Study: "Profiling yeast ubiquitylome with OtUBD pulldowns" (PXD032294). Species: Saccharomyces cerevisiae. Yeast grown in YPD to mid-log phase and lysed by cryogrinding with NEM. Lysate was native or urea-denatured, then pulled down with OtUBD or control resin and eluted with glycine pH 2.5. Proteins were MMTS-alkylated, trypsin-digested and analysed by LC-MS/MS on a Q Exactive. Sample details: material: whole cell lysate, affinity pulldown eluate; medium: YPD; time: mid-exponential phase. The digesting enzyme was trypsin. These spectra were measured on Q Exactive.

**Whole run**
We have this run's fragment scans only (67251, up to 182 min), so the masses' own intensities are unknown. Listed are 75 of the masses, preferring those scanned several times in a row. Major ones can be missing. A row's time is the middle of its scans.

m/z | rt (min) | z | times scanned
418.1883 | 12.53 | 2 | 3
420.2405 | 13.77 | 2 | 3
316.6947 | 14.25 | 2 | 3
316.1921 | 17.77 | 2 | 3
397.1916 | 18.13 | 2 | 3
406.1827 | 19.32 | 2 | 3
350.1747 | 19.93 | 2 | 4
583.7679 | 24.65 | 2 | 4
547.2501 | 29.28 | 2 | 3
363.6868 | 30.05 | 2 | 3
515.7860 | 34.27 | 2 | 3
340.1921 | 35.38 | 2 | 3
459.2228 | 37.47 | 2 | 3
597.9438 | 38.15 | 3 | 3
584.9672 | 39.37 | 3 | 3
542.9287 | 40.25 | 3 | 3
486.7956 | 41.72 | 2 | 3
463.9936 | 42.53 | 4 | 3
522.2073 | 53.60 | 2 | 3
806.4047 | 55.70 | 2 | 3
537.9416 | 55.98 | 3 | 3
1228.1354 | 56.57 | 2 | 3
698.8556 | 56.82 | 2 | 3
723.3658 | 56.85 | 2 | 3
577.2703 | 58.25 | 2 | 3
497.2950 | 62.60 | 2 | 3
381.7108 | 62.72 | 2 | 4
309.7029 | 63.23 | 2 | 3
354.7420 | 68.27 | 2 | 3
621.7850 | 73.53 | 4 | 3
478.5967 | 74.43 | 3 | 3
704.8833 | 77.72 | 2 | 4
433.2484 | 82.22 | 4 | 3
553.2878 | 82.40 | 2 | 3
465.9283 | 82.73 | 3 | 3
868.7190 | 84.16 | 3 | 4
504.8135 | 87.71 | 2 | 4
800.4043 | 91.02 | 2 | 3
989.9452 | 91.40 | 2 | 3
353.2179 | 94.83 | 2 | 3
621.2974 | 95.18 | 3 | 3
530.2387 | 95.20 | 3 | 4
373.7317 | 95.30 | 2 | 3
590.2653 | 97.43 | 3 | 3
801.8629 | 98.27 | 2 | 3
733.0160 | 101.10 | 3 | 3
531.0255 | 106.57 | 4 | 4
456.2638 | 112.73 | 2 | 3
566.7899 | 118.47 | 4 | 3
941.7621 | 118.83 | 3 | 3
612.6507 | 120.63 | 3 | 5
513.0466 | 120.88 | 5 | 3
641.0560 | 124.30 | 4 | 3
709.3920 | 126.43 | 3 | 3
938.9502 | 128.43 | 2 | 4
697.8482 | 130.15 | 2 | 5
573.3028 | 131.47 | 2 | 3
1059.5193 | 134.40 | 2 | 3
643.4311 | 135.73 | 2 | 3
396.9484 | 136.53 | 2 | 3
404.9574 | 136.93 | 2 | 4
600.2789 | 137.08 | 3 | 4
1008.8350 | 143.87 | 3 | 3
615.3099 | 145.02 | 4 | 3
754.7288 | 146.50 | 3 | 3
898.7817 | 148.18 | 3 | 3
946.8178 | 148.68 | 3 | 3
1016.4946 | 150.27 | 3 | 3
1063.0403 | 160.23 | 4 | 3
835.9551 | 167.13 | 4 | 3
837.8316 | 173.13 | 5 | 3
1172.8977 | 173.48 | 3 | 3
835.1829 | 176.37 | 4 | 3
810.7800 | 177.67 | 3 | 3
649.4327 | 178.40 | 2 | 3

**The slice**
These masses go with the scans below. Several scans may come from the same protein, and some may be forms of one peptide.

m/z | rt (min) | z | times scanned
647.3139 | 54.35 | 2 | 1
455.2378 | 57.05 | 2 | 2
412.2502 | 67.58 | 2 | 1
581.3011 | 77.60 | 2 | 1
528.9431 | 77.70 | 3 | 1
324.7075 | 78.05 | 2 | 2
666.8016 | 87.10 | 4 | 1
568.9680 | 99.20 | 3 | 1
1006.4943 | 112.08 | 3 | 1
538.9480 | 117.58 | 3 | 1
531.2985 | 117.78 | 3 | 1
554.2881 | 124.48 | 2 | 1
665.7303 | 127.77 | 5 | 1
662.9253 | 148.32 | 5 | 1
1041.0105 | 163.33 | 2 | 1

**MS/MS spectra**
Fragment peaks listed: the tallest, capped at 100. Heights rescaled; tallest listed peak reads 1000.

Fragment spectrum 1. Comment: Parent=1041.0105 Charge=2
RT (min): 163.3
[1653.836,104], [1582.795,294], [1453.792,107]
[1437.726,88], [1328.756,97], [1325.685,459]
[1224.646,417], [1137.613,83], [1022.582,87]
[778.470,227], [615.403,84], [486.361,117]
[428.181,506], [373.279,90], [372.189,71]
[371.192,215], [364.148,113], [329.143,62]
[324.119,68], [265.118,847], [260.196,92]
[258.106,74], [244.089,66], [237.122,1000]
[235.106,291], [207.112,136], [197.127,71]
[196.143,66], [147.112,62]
What each peak is:
147.112 → y1 +K
260.196 → y2 +L
373.279 → y3 +L
486.361 → y4 +L
615.403 → y5 +E
778.470 → y6 +Y
1022.582 → y8 +ML
1137.613 → y9 +D
1224.646 → y10 +S
1325.685 → y11 +T
1582.795 → y13 +EQ
1653.836 → y14 +A
265.118 → b2 +TY
428.181 → b3 +Y
237.122 → a2
207.112 → int(YA-CO)
235.106 → int(YA)
258.106 → int(EQ)
329.143 → int(AEQ)
364.148 → int(YAE)
Assignment: TYYAEQTSDMLYELLLK
ID confidence: very strong, 99%
Source protein: Protein EFR3 (EFR3, Q03653)

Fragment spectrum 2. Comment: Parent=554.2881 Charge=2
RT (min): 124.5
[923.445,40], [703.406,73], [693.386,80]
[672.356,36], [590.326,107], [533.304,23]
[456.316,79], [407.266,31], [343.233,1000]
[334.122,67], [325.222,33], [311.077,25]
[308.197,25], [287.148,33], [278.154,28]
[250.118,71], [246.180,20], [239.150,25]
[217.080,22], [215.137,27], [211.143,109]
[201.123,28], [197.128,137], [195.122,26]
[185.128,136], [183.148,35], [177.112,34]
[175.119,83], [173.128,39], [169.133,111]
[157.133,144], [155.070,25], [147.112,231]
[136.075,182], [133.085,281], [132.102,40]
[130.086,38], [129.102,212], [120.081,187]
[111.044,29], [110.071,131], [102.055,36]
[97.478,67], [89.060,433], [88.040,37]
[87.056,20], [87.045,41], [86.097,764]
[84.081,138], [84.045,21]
What each peak is:
147.112 → y1 +K
533.304 → y5
590.326 → y6 +G
703.406 → y7 +L
923.445 → y9 +C(+45.99)A
185.128 → b2 +LA
334.122 → b3 +C(+45.99)
129.102 → y1-H2O
130.086 → y1-NH3
201.123 → y2-NH3
157.133 → a2
84.081 → imm. K-NH3
86.097 → imm. L/I
120.081 → imm. F
Assignment: LAC(+45.99)ALGPAFAK
ID confidence: very strong, 99%
Source protein: Serine/threonine-protein kinase TOR2 (TOR2, P32600)

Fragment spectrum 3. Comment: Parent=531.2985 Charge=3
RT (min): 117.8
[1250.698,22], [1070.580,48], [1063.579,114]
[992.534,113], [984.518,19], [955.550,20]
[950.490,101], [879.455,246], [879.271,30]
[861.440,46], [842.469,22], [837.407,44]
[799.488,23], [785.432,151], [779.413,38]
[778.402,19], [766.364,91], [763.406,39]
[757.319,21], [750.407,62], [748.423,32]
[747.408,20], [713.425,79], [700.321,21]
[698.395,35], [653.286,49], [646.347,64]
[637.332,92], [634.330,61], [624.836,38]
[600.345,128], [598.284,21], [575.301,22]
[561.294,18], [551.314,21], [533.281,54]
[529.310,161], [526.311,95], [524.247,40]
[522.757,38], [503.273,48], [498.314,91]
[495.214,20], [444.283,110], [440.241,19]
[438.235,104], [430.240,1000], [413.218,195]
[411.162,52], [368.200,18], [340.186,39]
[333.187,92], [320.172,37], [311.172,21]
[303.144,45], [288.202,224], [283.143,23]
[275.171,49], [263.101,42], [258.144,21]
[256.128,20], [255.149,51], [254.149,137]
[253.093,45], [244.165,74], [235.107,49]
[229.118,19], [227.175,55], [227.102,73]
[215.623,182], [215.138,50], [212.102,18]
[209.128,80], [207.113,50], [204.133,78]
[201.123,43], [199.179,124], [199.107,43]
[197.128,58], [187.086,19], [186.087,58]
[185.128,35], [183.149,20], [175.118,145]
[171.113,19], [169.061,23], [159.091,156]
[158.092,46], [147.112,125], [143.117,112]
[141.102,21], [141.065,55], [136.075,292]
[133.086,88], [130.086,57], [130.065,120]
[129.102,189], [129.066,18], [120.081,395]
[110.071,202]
What each peak is:
175.118 → y1 +R
333.187 → y3 +GT
430.240 → y4 +P
215.623 → y4^2+
529.310 → y5 +V
600.345 → y6 +A
713.425 → y7 +L
842.469 → y8 +E
955.550 → y9 +L
1070.580 → y10 +D
227.175 → b2 +LL
637.332 → b6
750.407 → b7 +L
879.455 → b8 +E
992.534 → b9 +L
1063.579 → b10 +A
158.092 → y1-NH3
413.218 → y4-NH3
207.113 → y4-NH3^2+
861.440 → b8-H2O
199.179 → a2
143.117 → int(AV-CO)
171.113 → int(AV)
185.128 → int(LA)
197.128 → int(VP)
201.123 → int(LS)
229.118 → int(DL)
253.093 → int(HD)
254.149 → int(VPG)
256.128 → int(PGT)
411.162 → int(SAHD)
110.071 → imm. H
Assignment: LLSAHDLELAVPGTR
ID confidence: very strong, 99%
Source protein: Serine/threonine-protein kinase TOR2 (TOR2, P32600)

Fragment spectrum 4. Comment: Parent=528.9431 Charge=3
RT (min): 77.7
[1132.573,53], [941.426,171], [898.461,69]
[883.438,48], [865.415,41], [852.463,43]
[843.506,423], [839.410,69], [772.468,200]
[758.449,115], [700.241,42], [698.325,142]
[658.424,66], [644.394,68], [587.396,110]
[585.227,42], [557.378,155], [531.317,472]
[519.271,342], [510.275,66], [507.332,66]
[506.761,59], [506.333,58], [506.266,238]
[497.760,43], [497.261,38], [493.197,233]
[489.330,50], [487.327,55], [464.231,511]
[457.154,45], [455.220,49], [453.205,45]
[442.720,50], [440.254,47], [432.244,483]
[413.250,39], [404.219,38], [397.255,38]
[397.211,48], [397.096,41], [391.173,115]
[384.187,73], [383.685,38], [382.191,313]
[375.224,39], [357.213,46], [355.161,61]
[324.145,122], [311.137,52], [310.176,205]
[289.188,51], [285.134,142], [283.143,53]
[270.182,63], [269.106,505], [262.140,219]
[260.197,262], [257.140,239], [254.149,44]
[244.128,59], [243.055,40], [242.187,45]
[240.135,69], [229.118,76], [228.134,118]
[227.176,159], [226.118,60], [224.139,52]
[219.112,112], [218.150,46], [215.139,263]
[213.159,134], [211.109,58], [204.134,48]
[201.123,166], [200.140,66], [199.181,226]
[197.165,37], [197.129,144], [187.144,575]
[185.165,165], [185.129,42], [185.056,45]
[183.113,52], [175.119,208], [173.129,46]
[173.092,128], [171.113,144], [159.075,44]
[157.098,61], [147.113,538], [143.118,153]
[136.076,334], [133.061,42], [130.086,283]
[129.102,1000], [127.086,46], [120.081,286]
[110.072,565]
What each peak is:
147.113 → y1 +K
262.140 → y2 +D
375.224 → y3 +L
432.244 → y4 +G
531.317 → y5 +V
644.394 → y6 +I
758.449 → y7 +N
242.187 → b2 +IK
357.213 → b3 +D
698.325 → b6 +PDE
941.426 → b8 +EN
129.102 → y1-H2O
130.086 → y1-NH3
244.128 → y2-H2O
Assignment: IKDPDEENIVGLDK
ID confidence: very strong, 99%
Source protein: Protein EFR3 (EFR3, Q03653)

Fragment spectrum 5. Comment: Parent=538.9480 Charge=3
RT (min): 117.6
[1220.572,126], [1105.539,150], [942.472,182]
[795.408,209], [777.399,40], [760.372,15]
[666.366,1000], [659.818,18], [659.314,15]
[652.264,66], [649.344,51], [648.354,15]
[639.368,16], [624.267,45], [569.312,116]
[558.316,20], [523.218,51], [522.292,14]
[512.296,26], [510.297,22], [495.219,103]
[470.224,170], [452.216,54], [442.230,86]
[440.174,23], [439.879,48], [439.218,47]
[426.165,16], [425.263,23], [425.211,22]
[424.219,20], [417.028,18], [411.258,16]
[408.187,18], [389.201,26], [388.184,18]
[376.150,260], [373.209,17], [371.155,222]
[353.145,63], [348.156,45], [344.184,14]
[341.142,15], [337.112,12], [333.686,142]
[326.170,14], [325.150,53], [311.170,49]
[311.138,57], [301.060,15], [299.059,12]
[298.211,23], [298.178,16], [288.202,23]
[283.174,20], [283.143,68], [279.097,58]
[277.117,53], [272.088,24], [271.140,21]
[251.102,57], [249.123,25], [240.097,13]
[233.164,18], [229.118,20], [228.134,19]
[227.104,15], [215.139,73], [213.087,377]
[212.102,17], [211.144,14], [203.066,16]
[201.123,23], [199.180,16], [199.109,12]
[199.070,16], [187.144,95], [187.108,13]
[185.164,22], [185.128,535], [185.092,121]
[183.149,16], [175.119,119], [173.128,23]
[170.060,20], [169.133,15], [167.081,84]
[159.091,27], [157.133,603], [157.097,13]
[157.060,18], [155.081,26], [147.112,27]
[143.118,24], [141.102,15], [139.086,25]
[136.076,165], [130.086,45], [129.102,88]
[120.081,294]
What each peak is:
175.119 → y1 +R
288.202 → y2 +I
425.263 → y3 +H
512.296 → y4 +S
569.312 → y5 +G
666.366 → y6 +P
333.686 → y6^2+
795.408 → y7 +E
942.472 → y8 +F
1105.539 → y9 +Y
1220.572 → y10 +D
659.314 → y11^2+ +P
439.879 → y11^3+
185.128 → b2 +AI
298.211 → b3 +L
510.297 → b5 +PD
648.354 → y6-H2O
649.344 → y6-NH3
777.399 → y7-H2O
389.201 → y7-H2O^2+
157.133 → a2
155.081 → int(PG)
183.149 → int(LP-CO)
185.092 → int(PD-CO)
199.109 → int(EP-CO)
211.144 → int(LP)
213.087 → int(PD)
227.104 → int(EP)
249.123 → int(FE-CO)
251.102 → int(DY-CO)
277.117 → int(FE)
279.097 → int(DY)
283.143 → int(YF-CO)
311.138 → int(YF)
326.170 → int(LPD)
371.155 → int(EPGS)
376.150 → int(PDY)
426.165 → int(DYF)
523.218 → int(PDYF)
652.264 → int(PDYFE)
120.081 → imm. F
136.076 → imm. Y
659.818 → y11^2+ 13C
Assignment: AILPDYFEPGSHIR
ID confidence: very strong, 99%
Source protein: Probable metalloreductase AIM14 (AIM14, P53109)

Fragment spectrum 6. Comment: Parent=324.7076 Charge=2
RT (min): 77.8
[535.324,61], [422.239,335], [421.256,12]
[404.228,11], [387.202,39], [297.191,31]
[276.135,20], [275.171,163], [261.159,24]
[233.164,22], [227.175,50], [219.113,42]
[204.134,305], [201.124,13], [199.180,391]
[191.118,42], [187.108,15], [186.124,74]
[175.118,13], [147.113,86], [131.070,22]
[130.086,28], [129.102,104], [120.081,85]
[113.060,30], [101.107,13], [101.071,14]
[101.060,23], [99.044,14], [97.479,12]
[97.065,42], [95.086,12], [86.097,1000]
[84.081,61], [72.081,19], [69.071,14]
What each peak is: nothing assigned
Assignment: no confident match

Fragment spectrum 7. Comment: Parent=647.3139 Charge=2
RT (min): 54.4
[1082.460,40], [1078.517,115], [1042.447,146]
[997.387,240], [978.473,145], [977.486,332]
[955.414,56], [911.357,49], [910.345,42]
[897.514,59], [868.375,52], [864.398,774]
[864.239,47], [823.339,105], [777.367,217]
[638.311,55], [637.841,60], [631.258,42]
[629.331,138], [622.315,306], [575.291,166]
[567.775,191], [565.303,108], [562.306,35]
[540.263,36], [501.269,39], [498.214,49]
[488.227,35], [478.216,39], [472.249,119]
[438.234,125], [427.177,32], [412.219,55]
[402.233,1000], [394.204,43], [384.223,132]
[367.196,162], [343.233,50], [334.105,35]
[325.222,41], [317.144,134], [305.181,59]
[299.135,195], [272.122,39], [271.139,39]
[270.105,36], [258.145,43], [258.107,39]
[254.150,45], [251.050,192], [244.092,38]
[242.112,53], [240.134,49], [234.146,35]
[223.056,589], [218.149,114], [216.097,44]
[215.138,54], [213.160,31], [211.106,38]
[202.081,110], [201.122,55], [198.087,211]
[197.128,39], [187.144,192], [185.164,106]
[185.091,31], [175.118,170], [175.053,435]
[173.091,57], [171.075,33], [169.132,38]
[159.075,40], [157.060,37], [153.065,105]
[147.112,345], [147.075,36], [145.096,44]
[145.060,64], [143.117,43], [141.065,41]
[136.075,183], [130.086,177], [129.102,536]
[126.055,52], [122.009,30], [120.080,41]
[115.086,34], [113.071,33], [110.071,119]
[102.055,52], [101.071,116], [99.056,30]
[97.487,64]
What each peak is:
147.112 → y1 +K
367.196 → y3 +GY
438.234 → y4 +A
575.291 → y5 +H
777.367 → y7 +MA
864.398 → y8 +S
977.486 → y9 +L
145.060 → b2 +GS
216.097 → b3 +A
317.144 → b4 +T
129.102 → y1-H2O
130.086 → y1-NH3
198.087 → b3-H2O
299.135 → b4-H2O
412.219 → b5-H2O
638.311 → precursor-H2O^2+
427.177 → int(SMAH)
110.071 → imm. H
136.075 → imm. Y
Assignment: GSATLSMAHAGYK
ID confidence: very strong, 99%
Source protein: Malate dehydrogenase, cytoplasmic (MDH2, P22133)

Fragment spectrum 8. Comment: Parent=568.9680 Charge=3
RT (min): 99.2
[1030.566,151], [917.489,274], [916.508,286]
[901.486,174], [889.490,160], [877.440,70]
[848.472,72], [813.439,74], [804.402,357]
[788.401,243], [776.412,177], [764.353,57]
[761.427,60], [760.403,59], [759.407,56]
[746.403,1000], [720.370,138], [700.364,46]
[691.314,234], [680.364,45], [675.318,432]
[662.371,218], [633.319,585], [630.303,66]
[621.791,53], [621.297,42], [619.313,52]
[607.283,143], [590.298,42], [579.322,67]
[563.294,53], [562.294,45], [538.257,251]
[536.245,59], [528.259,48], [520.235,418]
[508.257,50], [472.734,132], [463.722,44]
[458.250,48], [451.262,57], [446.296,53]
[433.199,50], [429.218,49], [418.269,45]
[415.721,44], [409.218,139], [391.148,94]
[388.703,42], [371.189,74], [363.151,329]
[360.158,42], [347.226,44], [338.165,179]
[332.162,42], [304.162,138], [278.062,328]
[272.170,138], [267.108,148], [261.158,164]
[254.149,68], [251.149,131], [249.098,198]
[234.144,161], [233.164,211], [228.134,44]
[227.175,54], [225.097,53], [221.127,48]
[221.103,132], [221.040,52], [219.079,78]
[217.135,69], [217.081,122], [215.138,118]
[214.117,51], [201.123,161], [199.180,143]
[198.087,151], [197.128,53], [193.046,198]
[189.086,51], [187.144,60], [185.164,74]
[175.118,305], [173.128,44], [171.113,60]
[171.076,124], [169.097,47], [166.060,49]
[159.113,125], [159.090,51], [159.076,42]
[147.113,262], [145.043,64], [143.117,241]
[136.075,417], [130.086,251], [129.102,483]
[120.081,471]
What each peak is:
175.118 → y1 +R
409.218 → y3 +FS
538.257 → y4 +E
675.318 → y5 +H
338.165 → y5^2+
788.401 → y6 +L
901.486 → y7 +L
691.314 → b6
804.402 → b7 +I
917.489 → b8 +L
1030.566 → b9 +L
889.490 → a8
563.294 → precursor-NH3^3+
120.081 → imm. F
136.075 → imm. Y
Assignment: AGRNEYILLHEFSR
ID confidence: strong, 90%
Source protein: DNA polymerase alpha catalytic subunit A (POL1, P13382)

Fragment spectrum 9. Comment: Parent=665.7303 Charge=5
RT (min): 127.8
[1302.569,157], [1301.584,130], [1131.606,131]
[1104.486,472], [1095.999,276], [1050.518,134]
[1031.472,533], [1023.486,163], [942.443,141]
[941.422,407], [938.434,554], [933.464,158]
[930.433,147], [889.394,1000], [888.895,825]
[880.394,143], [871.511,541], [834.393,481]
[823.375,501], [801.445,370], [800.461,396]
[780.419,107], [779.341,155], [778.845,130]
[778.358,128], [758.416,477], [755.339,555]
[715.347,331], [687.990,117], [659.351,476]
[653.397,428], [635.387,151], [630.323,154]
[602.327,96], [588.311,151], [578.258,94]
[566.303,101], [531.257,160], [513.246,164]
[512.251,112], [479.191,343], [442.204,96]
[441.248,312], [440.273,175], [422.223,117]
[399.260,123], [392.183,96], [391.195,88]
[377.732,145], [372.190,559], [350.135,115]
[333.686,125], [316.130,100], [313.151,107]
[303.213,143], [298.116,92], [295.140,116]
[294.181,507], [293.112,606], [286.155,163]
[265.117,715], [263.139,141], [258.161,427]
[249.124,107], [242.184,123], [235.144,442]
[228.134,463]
What each peak is:
303.213 → y2 +RK
440.273 → y3 +H
333.686 → y5^2+ +PE
780.419 → y6 +N
1023.486 → y8 +EN
512.251 → y8^2+
1301.584 → y10 +YD
715.347 → y11^2+ +K
823.375 → y13^2+ +TD
888.895 → y14^2+ +M
938.434 → y15^2+ +V
1031.472 → y16^2+ +W
687.990 → y16^3+
1095.999 → y17^2+ +E
653.397 → b7
800.461 → b8 +F
871.511 → b9 +A
880.394 → y14-NH3^2+
635.387 → b7-H2O
313.151 → int(PGGT)
392.183 → int(VYE)
479.191 → int(YEW)
531.257 → int(PGGTFA)
578.258 → int(VYEW)
889.394 → y14^2+ 13C
Assignment: VLKPGGTFAVYEWVMTDKYDENNPEHRK as its M+1 isotope
ID confidence: very strong, 99%
Source protein: Sterol 24-C-methyltransferase ERG6 (ERG6, P25087)

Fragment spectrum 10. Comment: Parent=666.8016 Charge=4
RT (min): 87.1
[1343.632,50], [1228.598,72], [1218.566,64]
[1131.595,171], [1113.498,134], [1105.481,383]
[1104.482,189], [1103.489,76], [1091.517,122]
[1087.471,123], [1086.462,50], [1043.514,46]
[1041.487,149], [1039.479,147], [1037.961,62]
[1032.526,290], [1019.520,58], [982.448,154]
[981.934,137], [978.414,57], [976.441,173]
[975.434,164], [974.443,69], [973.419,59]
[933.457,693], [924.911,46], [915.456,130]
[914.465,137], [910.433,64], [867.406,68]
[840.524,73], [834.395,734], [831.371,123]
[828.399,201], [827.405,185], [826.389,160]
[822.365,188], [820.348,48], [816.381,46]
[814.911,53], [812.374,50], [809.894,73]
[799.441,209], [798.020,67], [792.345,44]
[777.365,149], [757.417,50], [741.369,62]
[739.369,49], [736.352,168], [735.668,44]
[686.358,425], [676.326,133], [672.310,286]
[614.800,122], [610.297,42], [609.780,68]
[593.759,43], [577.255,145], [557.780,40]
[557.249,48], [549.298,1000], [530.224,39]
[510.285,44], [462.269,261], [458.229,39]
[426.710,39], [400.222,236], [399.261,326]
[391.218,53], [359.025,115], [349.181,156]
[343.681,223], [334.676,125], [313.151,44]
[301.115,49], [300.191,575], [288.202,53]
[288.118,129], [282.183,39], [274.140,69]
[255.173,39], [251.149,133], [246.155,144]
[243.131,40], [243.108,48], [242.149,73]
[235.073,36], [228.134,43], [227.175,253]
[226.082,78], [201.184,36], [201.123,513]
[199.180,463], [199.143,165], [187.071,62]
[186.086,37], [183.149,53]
What each peak is:
349.181 → y3 +SSR
462.269 → y4 +L
549.298 → y5 +S
686.358 → y6 +H
343.681 → y6^2+
799.441 → y7 +L
400.222 → y7^2+
914.465 → y8 +D
1043.514 → y9 +E
1228.598 → y11 +AN
614.800 → y11^2+
1343.632 → y12 +D
672.310 → y12^2+
736.352 → y13^2+ +K
809.894 → y14^2+ +F
867.406 → y15^2+ +D
924.911 → y16^2+ +D
981.934 → y17^2+ +N
735.668 → y19^3+ +NQ
831.371 → y22^3+ +TGE
274.140 → b3 +TAT
334.676 → y6-H2O^2+
391.218 → y7-H2O^2+
973.419 → y17-NH3^2+
313.151 → b4-H2O
288.118 → int(TGE)
301.115 → int(GEN)
Assignment: TATGENQNDDFKDANEDLHSLSSR
ID confidence: very strong, 99%
Source protein: Protein EFR3 (EFR3, Q03653)

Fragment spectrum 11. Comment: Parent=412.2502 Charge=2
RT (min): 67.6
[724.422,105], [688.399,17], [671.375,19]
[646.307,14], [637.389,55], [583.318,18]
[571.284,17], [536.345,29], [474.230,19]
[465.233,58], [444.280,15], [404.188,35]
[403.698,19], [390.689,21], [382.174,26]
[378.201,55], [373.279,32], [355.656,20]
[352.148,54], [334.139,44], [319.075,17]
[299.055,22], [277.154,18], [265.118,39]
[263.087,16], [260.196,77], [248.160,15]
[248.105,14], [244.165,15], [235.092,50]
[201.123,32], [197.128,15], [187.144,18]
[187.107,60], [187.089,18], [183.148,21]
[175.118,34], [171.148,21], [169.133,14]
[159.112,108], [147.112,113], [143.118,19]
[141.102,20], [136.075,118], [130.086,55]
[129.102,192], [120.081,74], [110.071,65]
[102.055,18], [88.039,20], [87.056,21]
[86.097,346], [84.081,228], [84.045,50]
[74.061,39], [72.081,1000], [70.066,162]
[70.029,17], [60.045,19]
What each peak is:
147.112 → y1 +K
260.196 → y2 +I
373.279 → y3 +L
536.345 → y4 +Y
637.389 → y5 +T
724.422 → y6 +S
187.107 → b2 +VS
129.102 → y1-H2O
130.086 → y1-NH3
159.112 → a2
265.118 → int(TY)
277.154 → int(YL)
334.139 → int(STY-H2O)
352.148 → int(STY)
378.201 → int(TYL)
465.233 → int(STYL)
60.045 → imm. S
72.081 → imm. V
74.061 → imm. T
84.081 → imm. K-NH3
86.097 → imm. L/I
136.075 → imm. Y
Assignment: VSTYLIK
ID confidence: very strong, 99%
Source protein: Protein EFR3 (EFR3, Q03653)

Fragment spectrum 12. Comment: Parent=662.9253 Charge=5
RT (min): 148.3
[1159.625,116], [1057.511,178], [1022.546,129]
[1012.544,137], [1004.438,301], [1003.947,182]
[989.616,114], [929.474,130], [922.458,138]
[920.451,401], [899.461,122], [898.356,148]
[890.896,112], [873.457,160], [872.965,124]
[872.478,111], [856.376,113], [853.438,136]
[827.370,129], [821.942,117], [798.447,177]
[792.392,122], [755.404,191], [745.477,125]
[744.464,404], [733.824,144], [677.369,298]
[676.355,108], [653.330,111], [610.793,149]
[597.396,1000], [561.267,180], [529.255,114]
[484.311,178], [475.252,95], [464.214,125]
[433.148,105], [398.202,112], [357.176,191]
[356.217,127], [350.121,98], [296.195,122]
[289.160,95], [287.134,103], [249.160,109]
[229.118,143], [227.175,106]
What each peak is:
677.369 → y5
792.392 → y6 +D
920.451 → y7 +Q
1057.511 → y8 +H
529.255 → y8^2+
610.793 → y9^2+ +Y
733.824 → y11^2+ +MD
890.896 → y14^2+ +GAW
1003.947 → y16^2+ +PE
856.376 → y21^3+
484.311 → b4
597.396 → b5 +L
744.464 → b6 +F
227.175 → int(LL)
356.217 → int(IEL)
398.202 → int(PDGK)
464.214 → int(DGKY)
561.267 → int(PDGKY)
Assignment: KIELLFPDGKYPEGAWMDYHQDFNLQR
ID confidence: strong, 90%
Source protein: Methionine aminopeptidase 2 (MAP2, P38174)

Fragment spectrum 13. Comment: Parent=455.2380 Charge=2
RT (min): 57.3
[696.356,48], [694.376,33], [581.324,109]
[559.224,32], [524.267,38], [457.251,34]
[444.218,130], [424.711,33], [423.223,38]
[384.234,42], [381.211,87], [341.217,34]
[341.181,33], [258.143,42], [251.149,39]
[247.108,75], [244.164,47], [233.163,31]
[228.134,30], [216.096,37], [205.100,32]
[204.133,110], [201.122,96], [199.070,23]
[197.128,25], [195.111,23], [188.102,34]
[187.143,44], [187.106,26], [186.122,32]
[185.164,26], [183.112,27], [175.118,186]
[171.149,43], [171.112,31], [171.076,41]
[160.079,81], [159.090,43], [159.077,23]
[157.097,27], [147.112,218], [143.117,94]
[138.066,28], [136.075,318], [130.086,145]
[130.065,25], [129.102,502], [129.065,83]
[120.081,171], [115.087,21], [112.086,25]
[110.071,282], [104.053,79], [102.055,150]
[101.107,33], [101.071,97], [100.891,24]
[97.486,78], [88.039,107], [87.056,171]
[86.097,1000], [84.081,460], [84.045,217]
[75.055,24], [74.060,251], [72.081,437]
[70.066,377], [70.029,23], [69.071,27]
What each peak is:
147.112 → y1 +K
423.223 → y3 +FE
524.267 → y4 +T
694.376 → y6 +GL
216.096 → b2 +TN
129.102 → y1-H2O
130.086 → y1-NH3
258.143 → y2-H2O
199.070 → b2-NH3
74.060 → a1
188.102 → a2
84.045 → imm. E-H2O
84.081 → imm. K-NH3
86.097 → imm. L/I
87.056 → imm. N
101.107 → imm. K
102.055 → imm. E
120.081 → imm. F
Assignment: TNGLTFEK
ID confidence: strong, 90%
Source protein: Probable metalloreductase AIM14 (AIM14, P53109)

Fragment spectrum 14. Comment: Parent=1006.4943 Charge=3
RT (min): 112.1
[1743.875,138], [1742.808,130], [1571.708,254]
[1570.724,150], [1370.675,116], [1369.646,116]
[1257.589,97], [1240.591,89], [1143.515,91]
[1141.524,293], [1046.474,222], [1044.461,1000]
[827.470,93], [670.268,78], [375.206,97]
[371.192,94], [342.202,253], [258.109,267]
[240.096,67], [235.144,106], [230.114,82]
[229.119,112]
What each peak is:
375.206 → y3 +PMK
1044.461 → y9
1143.515 → y10 +V
1257.589 → y11 +N
1742.808 → y15
258.109 → b2 +QE
371.192 → b3 +I
240.096 → b2-H2O
230.114 → a2
670.268 → int(PEQGEE)
Assignment: QEISEEETTVKPLFQNVPEQGEEPMK as its M+1 isotope
ID confidence: strong, 85%
Source protein: Nucleoporin NUP60 (NUP60, P39705)

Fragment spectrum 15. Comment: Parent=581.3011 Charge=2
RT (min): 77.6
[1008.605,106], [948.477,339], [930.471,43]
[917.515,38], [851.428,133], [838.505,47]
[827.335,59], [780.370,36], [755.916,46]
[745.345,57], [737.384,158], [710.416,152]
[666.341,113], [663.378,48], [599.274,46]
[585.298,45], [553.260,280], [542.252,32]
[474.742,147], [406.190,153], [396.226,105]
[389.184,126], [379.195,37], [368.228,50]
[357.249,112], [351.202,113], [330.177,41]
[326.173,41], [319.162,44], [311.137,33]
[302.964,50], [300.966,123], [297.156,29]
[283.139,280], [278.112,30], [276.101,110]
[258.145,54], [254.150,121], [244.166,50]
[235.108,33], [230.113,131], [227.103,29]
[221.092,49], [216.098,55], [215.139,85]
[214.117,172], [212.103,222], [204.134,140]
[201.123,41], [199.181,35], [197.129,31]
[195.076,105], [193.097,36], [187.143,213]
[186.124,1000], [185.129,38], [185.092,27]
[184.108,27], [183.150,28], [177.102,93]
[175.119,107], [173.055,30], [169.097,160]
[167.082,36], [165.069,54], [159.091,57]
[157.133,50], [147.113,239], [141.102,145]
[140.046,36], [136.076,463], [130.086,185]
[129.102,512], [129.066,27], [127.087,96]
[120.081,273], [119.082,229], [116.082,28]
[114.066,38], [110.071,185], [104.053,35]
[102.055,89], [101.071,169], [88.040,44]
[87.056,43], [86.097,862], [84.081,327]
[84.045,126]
What each peak is:
147.113 → y1 +K
204.134 → y2 +G
319.162 → y3 +N(+0.98)
406.190 → y4 +S
553.260 → y5 +F
666.341 → y6 +I
737.384 → y7 +A
851.428 → y8 +N
948.477 → y9 +P
474.742 → y9^2+
214.117 → b2 +NV
129.102 → y1-H2O
130.086 → y1-NH3
930.471 → y9-H2O
87.056 → a1
186.124 → a2
283.139 → int(PNA)
396.226 → int(PNAI)
84.081 → imm. K-NH3
86.097 → imm. L/I
120.081 → imm. F
Assignment: NVPNAIFSN(+0.98)GK
ID confidence: very strong, 99%
Source protein: Protein EFR3 (EFR3, Q03653)

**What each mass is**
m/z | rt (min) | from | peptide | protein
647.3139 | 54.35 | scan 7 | GSATLSMAHAGYK | MDH2
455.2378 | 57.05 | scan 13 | TNGLTFEK | AIM14
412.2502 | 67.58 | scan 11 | VSTYLIK | EFR3
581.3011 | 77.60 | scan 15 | NVPNAIFSN(+0.98)GK | EFR3
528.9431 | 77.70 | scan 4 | IKDPDEENIVGLDK | EFR3
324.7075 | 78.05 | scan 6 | unknown | -
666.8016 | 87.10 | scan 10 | TATGENQNDDFKDANEDLHSLSSR | EFR3
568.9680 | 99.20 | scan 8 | AGRNEYILLHEFSR | POL1
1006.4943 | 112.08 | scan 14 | QEISEEETTVKPLFQNVPEQGEEPMK as its M+1 isotope | NUP60
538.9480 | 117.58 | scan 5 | AILPDYFEPGSHIR | AIM14
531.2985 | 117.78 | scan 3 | LLSAHDLELAVPGTR | TOR2
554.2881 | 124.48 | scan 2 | LAC(+45.99)ALGPAFAK | TOR2
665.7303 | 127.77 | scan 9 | VLKPGGTFAVYEWVMTDKYDENNPEHRK as its M+1 isotope | ERG6
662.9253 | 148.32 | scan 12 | KIELLFPDGKYPEGAWMDYHQDFNLQR | MAP2
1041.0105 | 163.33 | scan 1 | TYYAEQTSDMLYELLLK | EFR3

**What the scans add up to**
- Scans 1, 4, 10, 11 and 15: 5 peptides of Protein EFR3 (EFR3, Q03653). These scans cover residues 53-59, 372-388, 583-593, 706-719 and 752-775 of its 782 residues.
- Scans 2 and 3: 2 peptides of Serine/threonine-protein kinase TOR2 (TOR2, P32600). These scans cover residues 468-478 and 2070-2084 of its 2474 residues.
- Scans 5 and 13: 2 peptides of Probable metalloreductase AIM14 (AIM14, P53109). These scans cover residues 276-289 and 423-430 of its 570 residues.